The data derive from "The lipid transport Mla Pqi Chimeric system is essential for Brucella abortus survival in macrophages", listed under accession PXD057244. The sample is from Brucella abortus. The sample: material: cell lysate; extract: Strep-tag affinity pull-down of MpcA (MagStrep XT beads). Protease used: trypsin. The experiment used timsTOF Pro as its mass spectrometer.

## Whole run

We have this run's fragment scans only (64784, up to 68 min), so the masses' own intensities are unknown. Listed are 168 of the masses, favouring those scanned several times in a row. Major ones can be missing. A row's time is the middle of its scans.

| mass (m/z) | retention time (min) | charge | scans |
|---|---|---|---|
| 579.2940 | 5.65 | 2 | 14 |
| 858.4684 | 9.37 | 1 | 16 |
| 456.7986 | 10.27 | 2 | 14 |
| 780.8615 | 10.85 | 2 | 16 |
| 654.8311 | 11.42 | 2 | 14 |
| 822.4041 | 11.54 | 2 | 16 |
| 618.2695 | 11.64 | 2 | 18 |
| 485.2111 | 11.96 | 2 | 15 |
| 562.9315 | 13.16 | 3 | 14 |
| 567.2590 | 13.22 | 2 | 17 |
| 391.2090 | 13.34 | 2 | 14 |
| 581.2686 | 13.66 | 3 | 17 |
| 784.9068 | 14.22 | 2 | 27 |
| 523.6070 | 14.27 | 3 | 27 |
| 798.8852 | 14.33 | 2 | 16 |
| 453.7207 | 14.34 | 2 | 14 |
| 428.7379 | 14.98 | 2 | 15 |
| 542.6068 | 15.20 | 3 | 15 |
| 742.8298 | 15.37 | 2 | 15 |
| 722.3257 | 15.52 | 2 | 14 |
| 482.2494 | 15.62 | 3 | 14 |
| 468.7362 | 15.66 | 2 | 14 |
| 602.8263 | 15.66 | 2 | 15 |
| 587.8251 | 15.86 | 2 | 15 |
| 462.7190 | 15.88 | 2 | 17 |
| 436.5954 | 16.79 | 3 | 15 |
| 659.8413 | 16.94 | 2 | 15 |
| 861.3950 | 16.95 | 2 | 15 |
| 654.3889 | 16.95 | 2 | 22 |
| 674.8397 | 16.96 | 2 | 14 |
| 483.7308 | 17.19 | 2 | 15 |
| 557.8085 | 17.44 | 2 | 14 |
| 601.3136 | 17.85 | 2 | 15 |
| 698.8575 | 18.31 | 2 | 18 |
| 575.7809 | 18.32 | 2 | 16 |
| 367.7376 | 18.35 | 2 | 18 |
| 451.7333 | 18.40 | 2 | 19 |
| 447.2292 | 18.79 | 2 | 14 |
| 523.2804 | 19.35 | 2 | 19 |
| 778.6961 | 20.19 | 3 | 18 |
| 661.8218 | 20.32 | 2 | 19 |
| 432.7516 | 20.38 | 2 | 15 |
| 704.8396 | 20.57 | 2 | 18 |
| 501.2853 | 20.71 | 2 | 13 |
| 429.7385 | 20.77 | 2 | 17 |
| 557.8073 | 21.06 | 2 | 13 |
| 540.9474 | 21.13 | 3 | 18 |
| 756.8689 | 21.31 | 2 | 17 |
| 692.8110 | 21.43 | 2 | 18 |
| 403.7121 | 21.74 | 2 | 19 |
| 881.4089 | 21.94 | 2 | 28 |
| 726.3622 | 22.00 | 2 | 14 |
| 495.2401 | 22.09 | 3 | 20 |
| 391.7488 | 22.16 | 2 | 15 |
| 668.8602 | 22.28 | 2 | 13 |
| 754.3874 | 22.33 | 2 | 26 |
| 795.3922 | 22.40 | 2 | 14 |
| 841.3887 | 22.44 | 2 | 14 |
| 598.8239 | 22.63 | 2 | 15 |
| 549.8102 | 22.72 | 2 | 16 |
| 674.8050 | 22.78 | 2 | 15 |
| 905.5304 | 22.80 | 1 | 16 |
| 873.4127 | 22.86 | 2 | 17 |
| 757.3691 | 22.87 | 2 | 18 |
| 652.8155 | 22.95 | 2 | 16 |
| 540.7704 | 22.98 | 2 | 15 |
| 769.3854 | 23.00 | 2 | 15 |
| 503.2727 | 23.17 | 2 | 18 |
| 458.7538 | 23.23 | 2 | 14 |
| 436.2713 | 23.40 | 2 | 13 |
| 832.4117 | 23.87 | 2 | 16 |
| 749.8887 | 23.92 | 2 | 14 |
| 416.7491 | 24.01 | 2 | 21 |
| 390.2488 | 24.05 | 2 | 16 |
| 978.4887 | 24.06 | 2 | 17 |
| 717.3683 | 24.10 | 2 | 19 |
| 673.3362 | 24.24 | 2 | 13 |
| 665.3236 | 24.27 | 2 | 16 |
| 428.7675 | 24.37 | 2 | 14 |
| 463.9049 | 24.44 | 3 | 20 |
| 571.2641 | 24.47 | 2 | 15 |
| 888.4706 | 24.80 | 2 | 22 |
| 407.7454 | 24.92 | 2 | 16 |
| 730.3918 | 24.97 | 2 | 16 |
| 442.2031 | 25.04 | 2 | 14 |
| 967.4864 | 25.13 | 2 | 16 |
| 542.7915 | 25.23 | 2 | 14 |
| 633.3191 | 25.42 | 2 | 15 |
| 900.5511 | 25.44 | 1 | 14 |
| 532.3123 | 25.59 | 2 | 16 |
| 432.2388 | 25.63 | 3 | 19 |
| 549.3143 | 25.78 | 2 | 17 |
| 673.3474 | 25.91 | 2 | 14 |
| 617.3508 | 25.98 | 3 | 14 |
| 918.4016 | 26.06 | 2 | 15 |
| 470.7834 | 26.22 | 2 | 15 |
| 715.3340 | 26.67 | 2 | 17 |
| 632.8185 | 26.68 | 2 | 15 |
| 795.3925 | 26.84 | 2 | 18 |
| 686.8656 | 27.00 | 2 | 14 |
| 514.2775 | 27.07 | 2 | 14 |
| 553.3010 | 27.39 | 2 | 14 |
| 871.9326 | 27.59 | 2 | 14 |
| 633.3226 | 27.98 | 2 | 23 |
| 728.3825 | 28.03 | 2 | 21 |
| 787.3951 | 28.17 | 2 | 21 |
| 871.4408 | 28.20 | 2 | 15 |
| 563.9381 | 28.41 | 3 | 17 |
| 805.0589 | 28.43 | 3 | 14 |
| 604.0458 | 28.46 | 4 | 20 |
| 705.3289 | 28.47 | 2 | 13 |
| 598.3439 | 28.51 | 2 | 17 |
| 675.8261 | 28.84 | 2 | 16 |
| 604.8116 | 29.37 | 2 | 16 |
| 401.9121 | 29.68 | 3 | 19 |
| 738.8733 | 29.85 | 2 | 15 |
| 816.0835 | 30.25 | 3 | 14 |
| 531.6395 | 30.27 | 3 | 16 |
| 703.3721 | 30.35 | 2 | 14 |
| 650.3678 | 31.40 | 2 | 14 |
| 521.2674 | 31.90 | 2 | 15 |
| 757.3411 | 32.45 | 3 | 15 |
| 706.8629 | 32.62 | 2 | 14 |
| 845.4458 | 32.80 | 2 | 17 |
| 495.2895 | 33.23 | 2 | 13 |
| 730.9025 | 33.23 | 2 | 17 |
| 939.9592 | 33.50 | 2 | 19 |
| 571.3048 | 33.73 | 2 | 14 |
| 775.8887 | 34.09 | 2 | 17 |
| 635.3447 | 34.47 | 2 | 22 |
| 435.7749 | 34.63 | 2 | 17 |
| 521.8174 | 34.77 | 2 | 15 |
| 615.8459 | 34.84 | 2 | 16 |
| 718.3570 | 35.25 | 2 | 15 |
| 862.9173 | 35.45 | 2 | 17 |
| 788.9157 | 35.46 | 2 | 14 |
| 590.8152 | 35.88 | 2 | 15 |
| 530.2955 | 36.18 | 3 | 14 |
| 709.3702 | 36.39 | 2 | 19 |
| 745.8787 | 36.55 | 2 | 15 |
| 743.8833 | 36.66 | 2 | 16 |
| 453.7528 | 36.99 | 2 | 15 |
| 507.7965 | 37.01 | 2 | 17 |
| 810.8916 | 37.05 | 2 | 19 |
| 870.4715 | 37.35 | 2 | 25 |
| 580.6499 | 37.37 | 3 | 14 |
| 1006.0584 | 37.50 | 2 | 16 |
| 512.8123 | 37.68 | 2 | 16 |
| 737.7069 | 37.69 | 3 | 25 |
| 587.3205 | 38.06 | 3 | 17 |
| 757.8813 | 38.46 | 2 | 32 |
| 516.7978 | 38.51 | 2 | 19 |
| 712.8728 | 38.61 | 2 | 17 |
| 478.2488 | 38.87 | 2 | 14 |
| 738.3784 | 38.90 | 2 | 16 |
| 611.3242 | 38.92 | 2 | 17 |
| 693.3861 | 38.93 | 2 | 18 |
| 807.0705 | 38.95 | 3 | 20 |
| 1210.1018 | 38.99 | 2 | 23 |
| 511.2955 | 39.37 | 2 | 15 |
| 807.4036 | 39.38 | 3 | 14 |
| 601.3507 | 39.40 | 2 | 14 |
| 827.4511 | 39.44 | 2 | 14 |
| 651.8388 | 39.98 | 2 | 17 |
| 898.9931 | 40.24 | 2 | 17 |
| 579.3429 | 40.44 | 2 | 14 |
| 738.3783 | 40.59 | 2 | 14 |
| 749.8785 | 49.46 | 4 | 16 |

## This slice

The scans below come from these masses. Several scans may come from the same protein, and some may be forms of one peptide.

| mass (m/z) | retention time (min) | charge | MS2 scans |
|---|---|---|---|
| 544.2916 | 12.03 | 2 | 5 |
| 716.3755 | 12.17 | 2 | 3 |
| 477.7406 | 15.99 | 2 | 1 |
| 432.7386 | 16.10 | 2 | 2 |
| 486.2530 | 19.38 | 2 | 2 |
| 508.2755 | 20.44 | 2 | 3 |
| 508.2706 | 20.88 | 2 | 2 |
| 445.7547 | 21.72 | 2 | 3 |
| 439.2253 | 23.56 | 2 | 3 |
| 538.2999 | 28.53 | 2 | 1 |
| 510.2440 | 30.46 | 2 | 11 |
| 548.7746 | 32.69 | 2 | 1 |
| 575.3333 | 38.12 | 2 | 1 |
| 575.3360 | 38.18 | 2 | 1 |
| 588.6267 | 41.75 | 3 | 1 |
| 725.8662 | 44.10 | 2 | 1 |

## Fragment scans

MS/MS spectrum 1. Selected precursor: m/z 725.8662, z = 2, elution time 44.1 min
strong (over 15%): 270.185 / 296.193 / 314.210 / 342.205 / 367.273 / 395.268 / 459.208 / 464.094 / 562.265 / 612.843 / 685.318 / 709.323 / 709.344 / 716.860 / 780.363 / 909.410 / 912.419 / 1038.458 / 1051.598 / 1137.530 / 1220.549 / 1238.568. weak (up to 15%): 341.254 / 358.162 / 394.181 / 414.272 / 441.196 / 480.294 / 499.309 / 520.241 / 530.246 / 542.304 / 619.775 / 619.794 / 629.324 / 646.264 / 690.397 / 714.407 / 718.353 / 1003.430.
Proposed peptide: LVTVEEAFGGWDK (confidence 0.99)
Protein: Hypothetical sulfate ABC transporter, sulfate-binding protein (BruAb1_1330, Q57CH1)
Annotation: 296.193 b3-H2O; 314.210 b3; 358.162 internal-VEE; 395.268 b4-H2O; 459.208 internal-TVEE; 562.265 y5; 619.794 y11²⁺; 709.323 y6; 716.860 p-H2O²⁺; 780.363 y7; 909.410 y8; 1038.458 y9; 1137.530 y10; 1220.549 y11-H2O; 1238.568 y11

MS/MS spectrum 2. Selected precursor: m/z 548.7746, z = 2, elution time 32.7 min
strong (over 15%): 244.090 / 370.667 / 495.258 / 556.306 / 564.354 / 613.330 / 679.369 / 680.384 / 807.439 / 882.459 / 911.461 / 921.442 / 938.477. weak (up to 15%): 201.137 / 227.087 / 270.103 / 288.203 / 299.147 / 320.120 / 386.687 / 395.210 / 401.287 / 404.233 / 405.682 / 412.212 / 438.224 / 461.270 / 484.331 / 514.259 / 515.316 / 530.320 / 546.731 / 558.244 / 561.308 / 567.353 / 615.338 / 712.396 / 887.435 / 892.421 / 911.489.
Proposed peptide: ASMQDYILR (confidence 0.99)
Protein: RNA polymerase sigma-70 factor family protein (BruAb1_1748, Q57BB8)
Annotation: 244.090 internal-QD; 288.203 y2; 395.210 y6-H2O²⁺; 401.287 y3; 564.354 y4; 679.369 y5; 807.439 y6; 921.442 y7-NH3; 938.477 y7

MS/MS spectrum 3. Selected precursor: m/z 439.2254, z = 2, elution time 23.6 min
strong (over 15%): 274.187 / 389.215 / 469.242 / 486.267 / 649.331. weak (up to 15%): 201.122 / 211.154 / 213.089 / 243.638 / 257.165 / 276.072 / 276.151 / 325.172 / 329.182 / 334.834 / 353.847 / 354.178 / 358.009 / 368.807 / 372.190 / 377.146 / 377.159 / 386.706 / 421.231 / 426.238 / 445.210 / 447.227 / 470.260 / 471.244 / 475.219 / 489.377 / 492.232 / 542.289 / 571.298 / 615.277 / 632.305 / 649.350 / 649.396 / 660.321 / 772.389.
Proposed peptide: DIYPDVR (confidence 0.99)
Protein: Hypothetical sulfate ABC transporter, sulfate-binding protein (BruAb1_1330, Q57CH1)
Annotation: 201.122 a2; 213.089 internal-PD; 243.638 y4²⁺; 274.187 y2; 325.172 y5²⁺; 372.190 y3-NH3; 389.215 y3; 469.242 y4-NH3; 475.219 internal-YPDV; 486.267 y4; 632.305 y5-NH3; 649.331 y5

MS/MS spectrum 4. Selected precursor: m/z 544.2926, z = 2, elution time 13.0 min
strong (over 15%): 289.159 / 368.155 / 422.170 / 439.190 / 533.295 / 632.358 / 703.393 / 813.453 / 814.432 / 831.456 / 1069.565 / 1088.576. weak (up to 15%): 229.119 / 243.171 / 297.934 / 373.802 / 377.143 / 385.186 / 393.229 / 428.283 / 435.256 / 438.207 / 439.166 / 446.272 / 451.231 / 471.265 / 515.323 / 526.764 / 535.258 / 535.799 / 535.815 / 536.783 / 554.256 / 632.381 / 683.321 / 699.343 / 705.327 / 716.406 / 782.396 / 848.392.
Proposed peptide: QQQAVSGELK (confidence 0.99)
Protein: Uncharacterized protein (BruAb1_1686, Q57BH9)
Annotation: 243.171 y2-NH3; 368.155 b3-NH3; 385.186 b3; 438.207 b4-H2O; 439.190 b4-NH3; 471.265 y9-H2O²⁺; 533.295 y5; 632.358 y6; 699.343 b7; 703.393 y7; 813.453 y8-H2O; 814.432 y8-NH3; 831.456 y8

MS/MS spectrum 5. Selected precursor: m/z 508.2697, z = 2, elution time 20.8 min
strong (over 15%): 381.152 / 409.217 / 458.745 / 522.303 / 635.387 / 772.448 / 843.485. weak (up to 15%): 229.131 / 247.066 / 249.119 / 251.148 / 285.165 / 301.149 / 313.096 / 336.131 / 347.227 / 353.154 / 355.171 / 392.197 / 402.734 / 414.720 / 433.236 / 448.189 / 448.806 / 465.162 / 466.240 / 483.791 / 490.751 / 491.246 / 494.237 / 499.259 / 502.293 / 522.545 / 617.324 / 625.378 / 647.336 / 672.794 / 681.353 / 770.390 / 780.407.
Proposed peptide: DGAHLLYAR (confidence 0.99)
Protein: Uncharacterized protein (BruAb1_1686, Q57BH9)
Annotation: 229.131 y2-NH3; 251.148 internal-HL; 381.152 b4; 392.197 y3-NH3; 409.217 y3; 466.240 a5; 494.237 b5; 499.259 p-H2O²⁺; 522.303 y4; 635.387 y5; 770.390 b7; 772.448 y6; 843.485 y7

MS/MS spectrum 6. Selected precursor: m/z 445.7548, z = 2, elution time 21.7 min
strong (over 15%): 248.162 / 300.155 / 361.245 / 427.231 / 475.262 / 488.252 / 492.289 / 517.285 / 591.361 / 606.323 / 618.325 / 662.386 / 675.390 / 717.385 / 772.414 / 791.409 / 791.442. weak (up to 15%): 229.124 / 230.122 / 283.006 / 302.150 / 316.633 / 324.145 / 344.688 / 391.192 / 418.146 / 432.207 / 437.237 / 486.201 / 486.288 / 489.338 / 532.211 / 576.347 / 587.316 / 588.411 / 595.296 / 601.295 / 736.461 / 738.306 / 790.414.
Proposed peptide: VEAVMITK (confidence 0.99)
Protein: Uncharacterized protein (BruAb1_1686, Q57BH9)
Annotation: 248.162 y2; 300.155 b3; 361.245 y3; 437.237 p-NH3²⁺; 475.262 y4-NH3; 492.289 y4; 591.361 y5; 662.386 y6; 791.442 y7

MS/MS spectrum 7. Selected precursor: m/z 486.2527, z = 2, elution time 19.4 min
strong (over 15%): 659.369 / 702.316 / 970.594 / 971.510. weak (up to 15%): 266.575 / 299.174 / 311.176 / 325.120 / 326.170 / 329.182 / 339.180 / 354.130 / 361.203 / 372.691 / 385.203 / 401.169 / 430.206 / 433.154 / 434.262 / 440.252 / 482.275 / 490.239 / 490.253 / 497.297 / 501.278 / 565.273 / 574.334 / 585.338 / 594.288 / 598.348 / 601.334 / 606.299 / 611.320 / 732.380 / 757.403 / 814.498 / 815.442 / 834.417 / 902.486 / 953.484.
Proposed peptide: RIPDEWR (confidence 0.90)
Protein: Uncharacterized protein (BruAb1_1686, Q57BH9)
Annotation: 361.203 y2; 482.275 b4; 490.239 y3; 594.288 b5-NH3; 611.320 b5; 702.316 y5; 971.510 p

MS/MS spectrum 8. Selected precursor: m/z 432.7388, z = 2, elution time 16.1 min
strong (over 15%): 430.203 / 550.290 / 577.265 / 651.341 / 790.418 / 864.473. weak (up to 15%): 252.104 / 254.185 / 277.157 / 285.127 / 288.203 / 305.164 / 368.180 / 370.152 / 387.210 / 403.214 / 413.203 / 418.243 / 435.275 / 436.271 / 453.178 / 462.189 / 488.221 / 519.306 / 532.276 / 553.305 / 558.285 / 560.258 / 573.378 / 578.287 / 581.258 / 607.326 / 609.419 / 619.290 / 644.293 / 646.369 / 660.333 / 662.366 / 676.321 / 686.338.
Proposed peptide: GRTDFLR (confidence 0.99)
Protein: Uncharacterized protein (BruAb1_1686, Q57BH9)
Annotation: 288.203 y2; 418.243 y3-NH3; 430.203 b4; 435.275 y3; 532.276 y4-H2O; 550.290 y4; 577.265 b5; 651.341 y5; 790.418 y6-NH3

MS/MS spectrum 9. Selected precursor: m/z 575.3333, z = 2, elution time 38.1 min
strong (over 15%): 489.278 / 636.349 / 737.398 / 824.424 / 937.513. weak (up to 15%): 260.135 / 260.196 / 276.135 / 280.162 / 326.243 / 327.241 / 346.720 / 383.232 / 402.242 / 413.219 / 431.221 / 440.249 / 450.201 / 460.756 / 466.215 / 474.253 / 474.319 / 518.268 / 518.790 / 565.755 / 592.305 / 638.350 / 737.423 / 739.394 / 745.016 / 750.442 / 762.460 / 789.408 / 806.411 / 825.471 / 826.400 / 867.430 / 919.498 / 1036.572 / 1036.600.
Proposed peptide: LVISMAGRFR (confidence 0.90)
Protein: RNA polymerase sigma-70 factor family protein (BruAb1_1748, Q57BB8)
Annotation: 326.243 b3; 518.790 y9²⁺; 737.398 y6; 806.411 y7-H2O; 824.424 y7; 919.498 y8-H2O; 937.513 y8; 1036.572 y9

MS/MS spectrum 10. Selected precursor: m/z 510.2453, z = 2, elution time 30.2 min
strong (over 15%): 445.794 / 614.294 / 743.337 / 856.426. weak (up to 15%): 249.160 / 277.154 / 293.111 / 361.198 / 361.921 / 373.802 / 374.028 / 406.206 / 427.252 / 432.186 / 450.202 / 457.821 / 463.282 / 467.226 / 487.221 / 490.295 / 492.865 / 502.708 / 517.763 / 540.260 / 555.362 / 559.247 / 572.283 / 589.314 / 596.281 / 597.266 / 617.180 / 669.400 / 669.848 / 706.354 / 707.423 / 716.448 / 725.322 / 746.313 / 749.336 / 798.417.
Proposed peptide: YLEFYER (confidence 0.99)
Protein: Uncharacterized protein (BruAb1_1686, Q57BH9)
Annotation: 249.160 a2; 277.154 b2; 450.202 y3-NH3; 467.226 y3; 596.281 y4-H2O; 597.266 y4-NH3; 614.294 y4; 725.322 y5-H2O; 743.337 y5; 856.426 y6

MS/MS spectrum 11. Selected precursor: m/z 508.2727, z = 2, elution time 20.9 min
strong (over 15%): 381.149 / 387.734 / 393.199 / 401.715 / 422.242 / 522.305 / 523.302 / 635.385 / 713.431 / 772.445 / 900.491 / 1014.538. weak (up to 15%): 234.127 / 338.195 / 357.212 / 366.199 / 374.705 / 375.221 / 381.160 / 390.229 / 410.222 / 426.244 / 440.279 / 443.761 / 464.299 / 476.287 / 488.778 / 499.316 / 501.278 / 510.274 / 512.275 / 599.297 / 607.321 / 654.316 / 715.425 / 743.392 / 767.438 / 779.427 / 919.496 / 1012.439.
Same precursor as scan 5 and at about the same time. The peaks in common include scan 5's b4, y4, y5 and y6.
Proposed peptide: DGAHLLYAR (confidence 0.99)
Protein: Uncharacterized protein (BruAb1_1686, Q57BH9)
Annotation: 381.149 b4; 422.242 y7²⁺; 522.305 y4; 607.321 b6; 635.385 y5; 772.445 y6; 900.491 y8

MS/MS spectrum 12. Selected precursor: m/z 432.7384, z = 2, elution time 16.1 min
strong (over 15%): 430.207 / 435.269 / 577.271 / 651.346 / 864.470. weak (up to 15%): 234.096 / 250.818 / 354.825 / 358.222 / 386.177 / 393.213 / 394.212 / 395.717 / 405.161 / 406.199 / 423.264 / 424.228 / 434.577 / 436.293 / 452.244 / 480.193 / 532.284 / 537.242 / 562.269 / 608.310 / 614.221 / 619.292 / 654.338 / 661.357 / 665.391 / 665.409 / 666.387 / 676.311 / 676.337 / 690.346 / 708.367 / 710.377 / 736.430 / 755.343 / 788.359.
Same precursor as scan 8 and at about the same time. Recurring here: that scan's b4, b5, y3 and y5.
Proposed peptide: GRTDFLR (confidence 0.95)
Protein: Uncharacterized protein (BruAb1_1686, Q57BH9)
Annotation: 395.717 y6-NH3²⁺; 424.228 p-NH3²⁺; 430.207 b4; 435.269 y3; 532.284 y4-H2O; 577.271 b5; 651.346 y5; 690.346 b6; 864.470 p

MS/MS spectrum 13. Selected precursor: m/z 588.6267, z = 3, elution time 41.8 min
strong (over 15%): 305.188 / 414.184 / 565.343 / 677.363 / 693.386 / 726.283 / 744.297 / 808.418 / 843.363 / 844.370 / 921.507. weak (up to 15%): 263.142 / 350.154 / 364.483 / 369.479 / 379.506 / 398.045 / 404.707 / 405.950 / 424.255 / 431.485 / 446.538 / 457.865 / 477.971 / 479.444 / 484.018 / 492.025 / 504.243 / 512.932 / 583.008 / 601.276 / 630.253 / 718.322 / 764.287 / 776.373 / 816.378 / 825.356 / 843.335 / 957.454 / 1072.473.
Proposed peptide: EHFSEGGVLDQLFTGK (confidence 0.99)
Protein: Hypothetical sulfate ABC transporter, sulfate-binding protein (BruAb1_1330, Q57CH1)
Annotation: 305.188 y3; 404.707 y7²⁺; 414.184 b3; 504.243 internal-DQLF; 565.343 y5; 630.253 b5; 693.386 y6; 726.283 b7-H2O; 744.297 b7; 808.418 y7; 825.356 b8-H2O; 843.363 b8; 921.507 y8

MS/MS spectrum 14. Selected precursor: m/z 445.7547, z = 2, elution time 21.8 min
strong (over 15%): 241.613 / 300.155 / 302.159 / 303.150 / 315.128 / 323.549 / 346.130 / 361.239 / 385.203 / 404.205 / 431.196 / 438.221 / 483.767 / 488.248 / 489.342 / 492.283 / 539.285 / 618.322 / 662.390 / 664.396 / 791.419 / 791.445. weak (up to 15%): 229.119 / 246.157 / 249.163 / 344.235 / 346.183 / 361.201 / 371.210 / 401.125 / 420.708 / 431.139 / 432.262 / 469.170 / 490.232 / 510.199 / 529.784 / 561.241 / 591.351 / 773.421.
The same precursor as scan 6 and at about the same time. Recurring here: that scan's b3, y3, y4, y5 and y6.
Proposed peptide: VEAVMITK (confidence 0.99)
Protein: Uncharacterized protein (BruAb1_1686, Q57BH9)
Annotation: 229.119 b2; 300.155 b3; 361.239 y3; 431.196 internal-EAVM; 492.283 y4; 591.351 y5; 662.390 y6; 773.421 y7-H2O

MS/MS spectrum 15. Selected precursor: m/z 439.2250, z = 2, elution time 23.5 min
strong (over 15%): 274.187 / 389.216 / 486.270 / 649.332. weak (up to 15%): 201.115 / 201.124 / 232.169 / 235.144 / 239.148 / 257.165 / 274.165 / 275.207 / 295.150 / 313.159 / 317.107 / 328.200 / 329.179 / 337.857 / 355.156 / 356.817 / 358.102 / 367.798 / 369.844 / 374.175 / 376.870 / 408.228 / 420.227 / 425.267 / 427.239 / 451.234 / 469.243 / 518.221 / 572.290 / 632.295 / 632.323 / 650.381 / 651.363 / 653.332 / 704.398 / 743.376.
Same precursor as scan 3 and at about the same time. The peaks in common include scan 3's y2, y3, y4 and y5.
Proposed peptide: DIYPDVR (confidence 0.99)
Protein: Hypothetical sulfate ABC transporter, sulfate-binding protein (BruAb1_1330, Q57CH1)
Annotation: 201.124 a2; 257.165 y2-NH3; 274.187 y2; 374.175 b3-H2O; 389.216 y3; 469.243 y4-NH3; 486.270 y4; 632.295 y5-NH3; 649.332 y5

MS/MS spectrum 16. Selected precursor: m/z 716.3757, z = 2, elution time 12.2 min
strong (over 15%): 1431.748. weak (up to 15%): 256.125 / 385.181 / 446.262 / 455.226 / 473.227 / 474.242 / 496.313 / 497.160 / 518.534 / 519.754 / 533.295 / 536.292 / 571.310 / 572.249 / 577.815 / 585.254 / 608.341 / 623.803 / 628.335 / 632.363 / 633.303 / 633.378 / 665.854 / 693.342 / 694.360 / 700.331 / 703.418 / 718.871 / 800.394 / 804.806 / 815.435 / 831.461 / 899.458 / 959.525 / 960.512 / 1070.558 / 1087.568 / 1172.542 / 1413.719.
Compared with scan 4, the neutral mass is about 344.17 Da heavier. The peaks in common include scan 4's y5, y6 and y8.
Proposed peptide: TDKQQQAVSGELK (confidence 0.99)
Protein: Uncharacterized protein (BruAb1_1686, Q57BH9)
Annotation: 385.181 internal-QQQ; 446.262 y4; 455.226 b4-H2O; 533.295 y5; 608.341 y11²⁺; 632.363 y6; 665.854 y12²⁺; 800.394 b7; 831.461 y8; 899.458 b8; 959.525 y9; 1070.558 y10-NH3; 1087.568 y10; 1431.748 p

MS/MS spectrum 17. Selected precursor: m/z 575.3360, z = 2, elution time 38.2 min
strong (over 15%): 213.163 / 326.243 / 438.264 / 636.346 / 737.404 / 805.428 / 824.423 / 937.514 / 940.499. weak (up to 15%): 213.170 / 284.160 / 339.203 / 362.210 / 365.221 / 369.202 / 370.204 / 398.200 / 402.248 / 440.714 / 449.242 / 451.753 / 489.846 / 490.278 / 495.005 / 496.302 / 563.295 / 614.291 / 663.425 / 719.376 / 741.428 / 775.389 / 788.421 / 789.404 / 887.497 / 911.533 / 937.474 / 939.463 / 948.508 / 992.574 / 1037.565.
The same precursor as scan 9 and at about the same time. The peaks in common include that scan's b3, y6, y7 and y8.
Proposed peptide: LVISMAGRFR (confidence 0.90)
Protein: RNA polymerase sigma-70 factor family protein (BruAb1_1748, Q57BB8)
Annotation: 213.163 b2; 326.243 b3; 369.202 y6²⁺; 737.404 y6; 824.423 y7; 937.514 y8

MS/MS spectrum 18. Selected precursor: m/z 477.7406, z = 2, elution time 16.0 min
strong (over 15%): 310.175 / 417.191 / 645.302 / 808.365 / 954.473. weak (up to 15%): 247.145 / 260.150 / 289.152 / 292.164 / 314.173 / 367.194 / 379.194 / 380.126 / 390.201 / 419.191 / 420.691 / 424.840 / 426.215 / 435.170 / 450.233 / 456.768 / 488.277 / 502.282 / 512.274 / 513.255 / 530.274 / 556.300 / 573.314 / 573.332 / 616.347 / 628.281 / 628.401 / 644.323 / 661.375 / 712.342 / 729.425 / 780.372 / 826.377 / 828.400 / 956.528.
Proposed peptide: RMEIDYK (confidence 0.98)
Protein: Uncharacterized protein (BruAb1_1686, Q57BH9)
Annotation: 260.150 a2; 292.164 y2-H2O; 310.175 y2; 417.191 b3; 502.282 a4; 530.274 b4; 628.281 b5-NH3; 645.302 b5; 780.372 a6; 808.365 b6; 954.473 p

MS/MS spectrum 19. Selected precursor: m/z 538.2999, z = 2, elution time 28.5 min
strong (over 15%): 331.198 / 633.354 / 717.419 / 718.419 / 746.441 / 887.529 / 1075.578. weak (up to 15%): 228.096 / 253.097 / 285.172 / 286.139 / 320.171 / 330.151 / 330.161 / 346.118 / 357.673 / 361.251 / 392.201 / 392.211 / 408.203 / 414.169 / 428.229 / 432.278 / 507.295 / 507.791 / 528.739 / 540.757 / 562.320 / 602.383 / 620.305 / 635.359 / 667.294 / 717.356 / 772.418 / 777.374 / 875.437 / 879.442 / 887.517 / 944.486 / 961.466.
Proposed peptide: unidentified

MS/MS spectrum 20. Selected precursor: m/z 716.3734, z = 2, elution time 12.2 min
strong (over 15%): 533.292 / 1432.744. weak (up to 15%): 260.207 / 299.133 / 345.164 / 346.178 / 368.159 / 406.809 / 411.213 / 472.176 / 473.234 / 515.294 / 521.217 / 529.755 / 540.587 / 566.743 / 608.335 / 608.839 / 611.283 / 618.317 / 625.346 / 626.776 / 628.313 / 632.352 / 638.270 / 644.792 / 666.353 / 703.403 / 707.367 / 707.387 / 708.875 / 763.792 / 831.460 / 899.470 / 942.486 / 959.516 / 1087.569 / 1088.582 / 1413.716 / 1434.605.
Same precursor as scan 16 and at about the same time. The peaks in common include that scan's b8, y5, y6, y8, y9, y10 and y11²⁺.
Proposed peptide: TDKQQQAVSGELK (confidence 0.99)
Protein: Uncharacterized protein (BruAb1_1686, Q57BH9)
Annotation: 473.234 b4; 533.292 y5; 608.335 y11²⁺; 608.839 y11²⁺+i; 632.352 y6; 703.403 y7; 707.367 p-H2O²⁺; 831.460 y8; 899.470 b8; 942.486 y9-NH3; 959.516 y9; 1087.569 y10

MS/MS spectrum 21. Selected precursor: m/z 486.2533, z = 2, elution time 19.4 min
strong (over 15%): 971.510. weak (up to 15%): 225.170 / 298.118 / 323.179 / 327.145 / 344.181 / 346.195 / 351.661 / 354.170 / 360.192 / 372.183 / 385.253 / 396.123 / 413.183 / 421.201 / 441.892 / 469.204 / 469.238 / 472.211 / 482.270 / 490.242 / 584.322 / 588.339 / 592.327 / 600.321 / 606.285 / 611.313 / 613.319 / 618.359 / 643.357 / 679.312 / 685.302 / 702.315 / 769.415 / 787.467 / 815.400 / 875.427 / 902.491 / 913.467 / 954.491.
The same precursor as scan 7 and at about the same time. The peaks in common include scan 7's b4, b5, y3 and y5.
Proposed peptide: RIPDEWR (confidence 0.90)
Protein: Uncharacterized protein (BruAb1_1686, Q57BH9)
Annotation: 351.661 y5²⁺; 482.270 b4; 490.242 y3; 611.313 b5; 685.302 y5-NH3; 702.315 y5; 815.400 y6

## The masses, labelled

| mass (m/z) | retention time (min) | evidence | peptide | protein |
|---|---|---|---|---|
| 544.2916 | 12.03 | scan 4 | QQQAVSGELK | Uncharacterized protein (Q57BH9) |
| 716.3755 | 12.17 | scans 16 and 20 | TDKQQQAVSGELK | Uncharacterized protein (Q57BH9) |
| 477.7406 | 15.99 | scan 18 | RMEIDYK | Uncharacterized protein (Q57BH9) |
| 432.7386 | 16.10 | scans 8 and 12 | GRTDFLR | Uncharacterized protein (Q57BH9) |
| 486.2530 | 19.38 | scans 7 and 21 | RIPDEWR | Uncharacterized protein (Q57BH9) |
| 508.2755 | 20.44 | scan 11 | DGAHLLYAR | Uncharacterized protein (Q57BH9) |
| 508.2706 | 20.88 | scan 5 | DGAHLLYAR | Uncharacterized protein (Q57BH9) |
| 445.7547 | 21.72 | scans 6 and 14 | VEAVMITK | Uncharacterized protein (Q57BH9) |
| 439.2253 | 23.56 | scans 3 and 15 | DIYPDVR | Hypothetical sulfate ABC transporter, sulfate-binding protein (Q57CH1) |
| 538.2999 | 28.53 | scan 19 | unknown | - |
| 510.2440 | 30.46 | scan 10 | YLEFYER | Uncharacterized protein (Q57BH9) |
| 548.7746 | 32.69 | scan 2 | ASMQDYILR | RNA polymerase sigma-70 factor family protein (Q57BB8) |
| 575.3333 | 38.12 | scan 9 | LVISMAGRFR | RNA polymerase sigma-70 factor family protein (Q57BB8) |
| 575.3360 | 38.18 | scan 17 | LVISMAGRFR | RNA polymerase sigma-70 factor family protein (Q57BB8) |
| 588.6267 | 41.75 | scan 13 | EHFSEGGVLDQLFTGK | Hypothetical sulfate ABC transporter, sulfate-binding protein (Q57CH1) |
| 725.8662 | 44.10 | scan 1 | LVTVEEAFGGWDK | Hypothetical sulfate ABC transporter, sulfate-binding protein (Q57CH1) |

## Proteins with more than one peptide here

- Scans 1, 3, 13 and 15: 3 peptides of Hypothetical sulfate ABC transporter, sulfate-binding protein (BruAb1_1330, Q57CH1). These scans cover residues 296-315 and 319-334 of its 334 residues.
- Scans 2, 9 and 17: 2 peptides of RNA polymerase sigma-70 factor family protein (BruAb1_1748, Q57BB8). These scans cover residues 75-84 and 126-134 of its 311 residues.
- Scans 4, 5, 6, 7, 8, 10, 11, 12, 14, 16, 18, 20 and 21: 8 peptides of Uncharacterized protein (BruAb1_1686, Q57BH9). These scans cover residues 2-23, 40-53, 77-83, 124-131 and 137-143 of its 149 residues.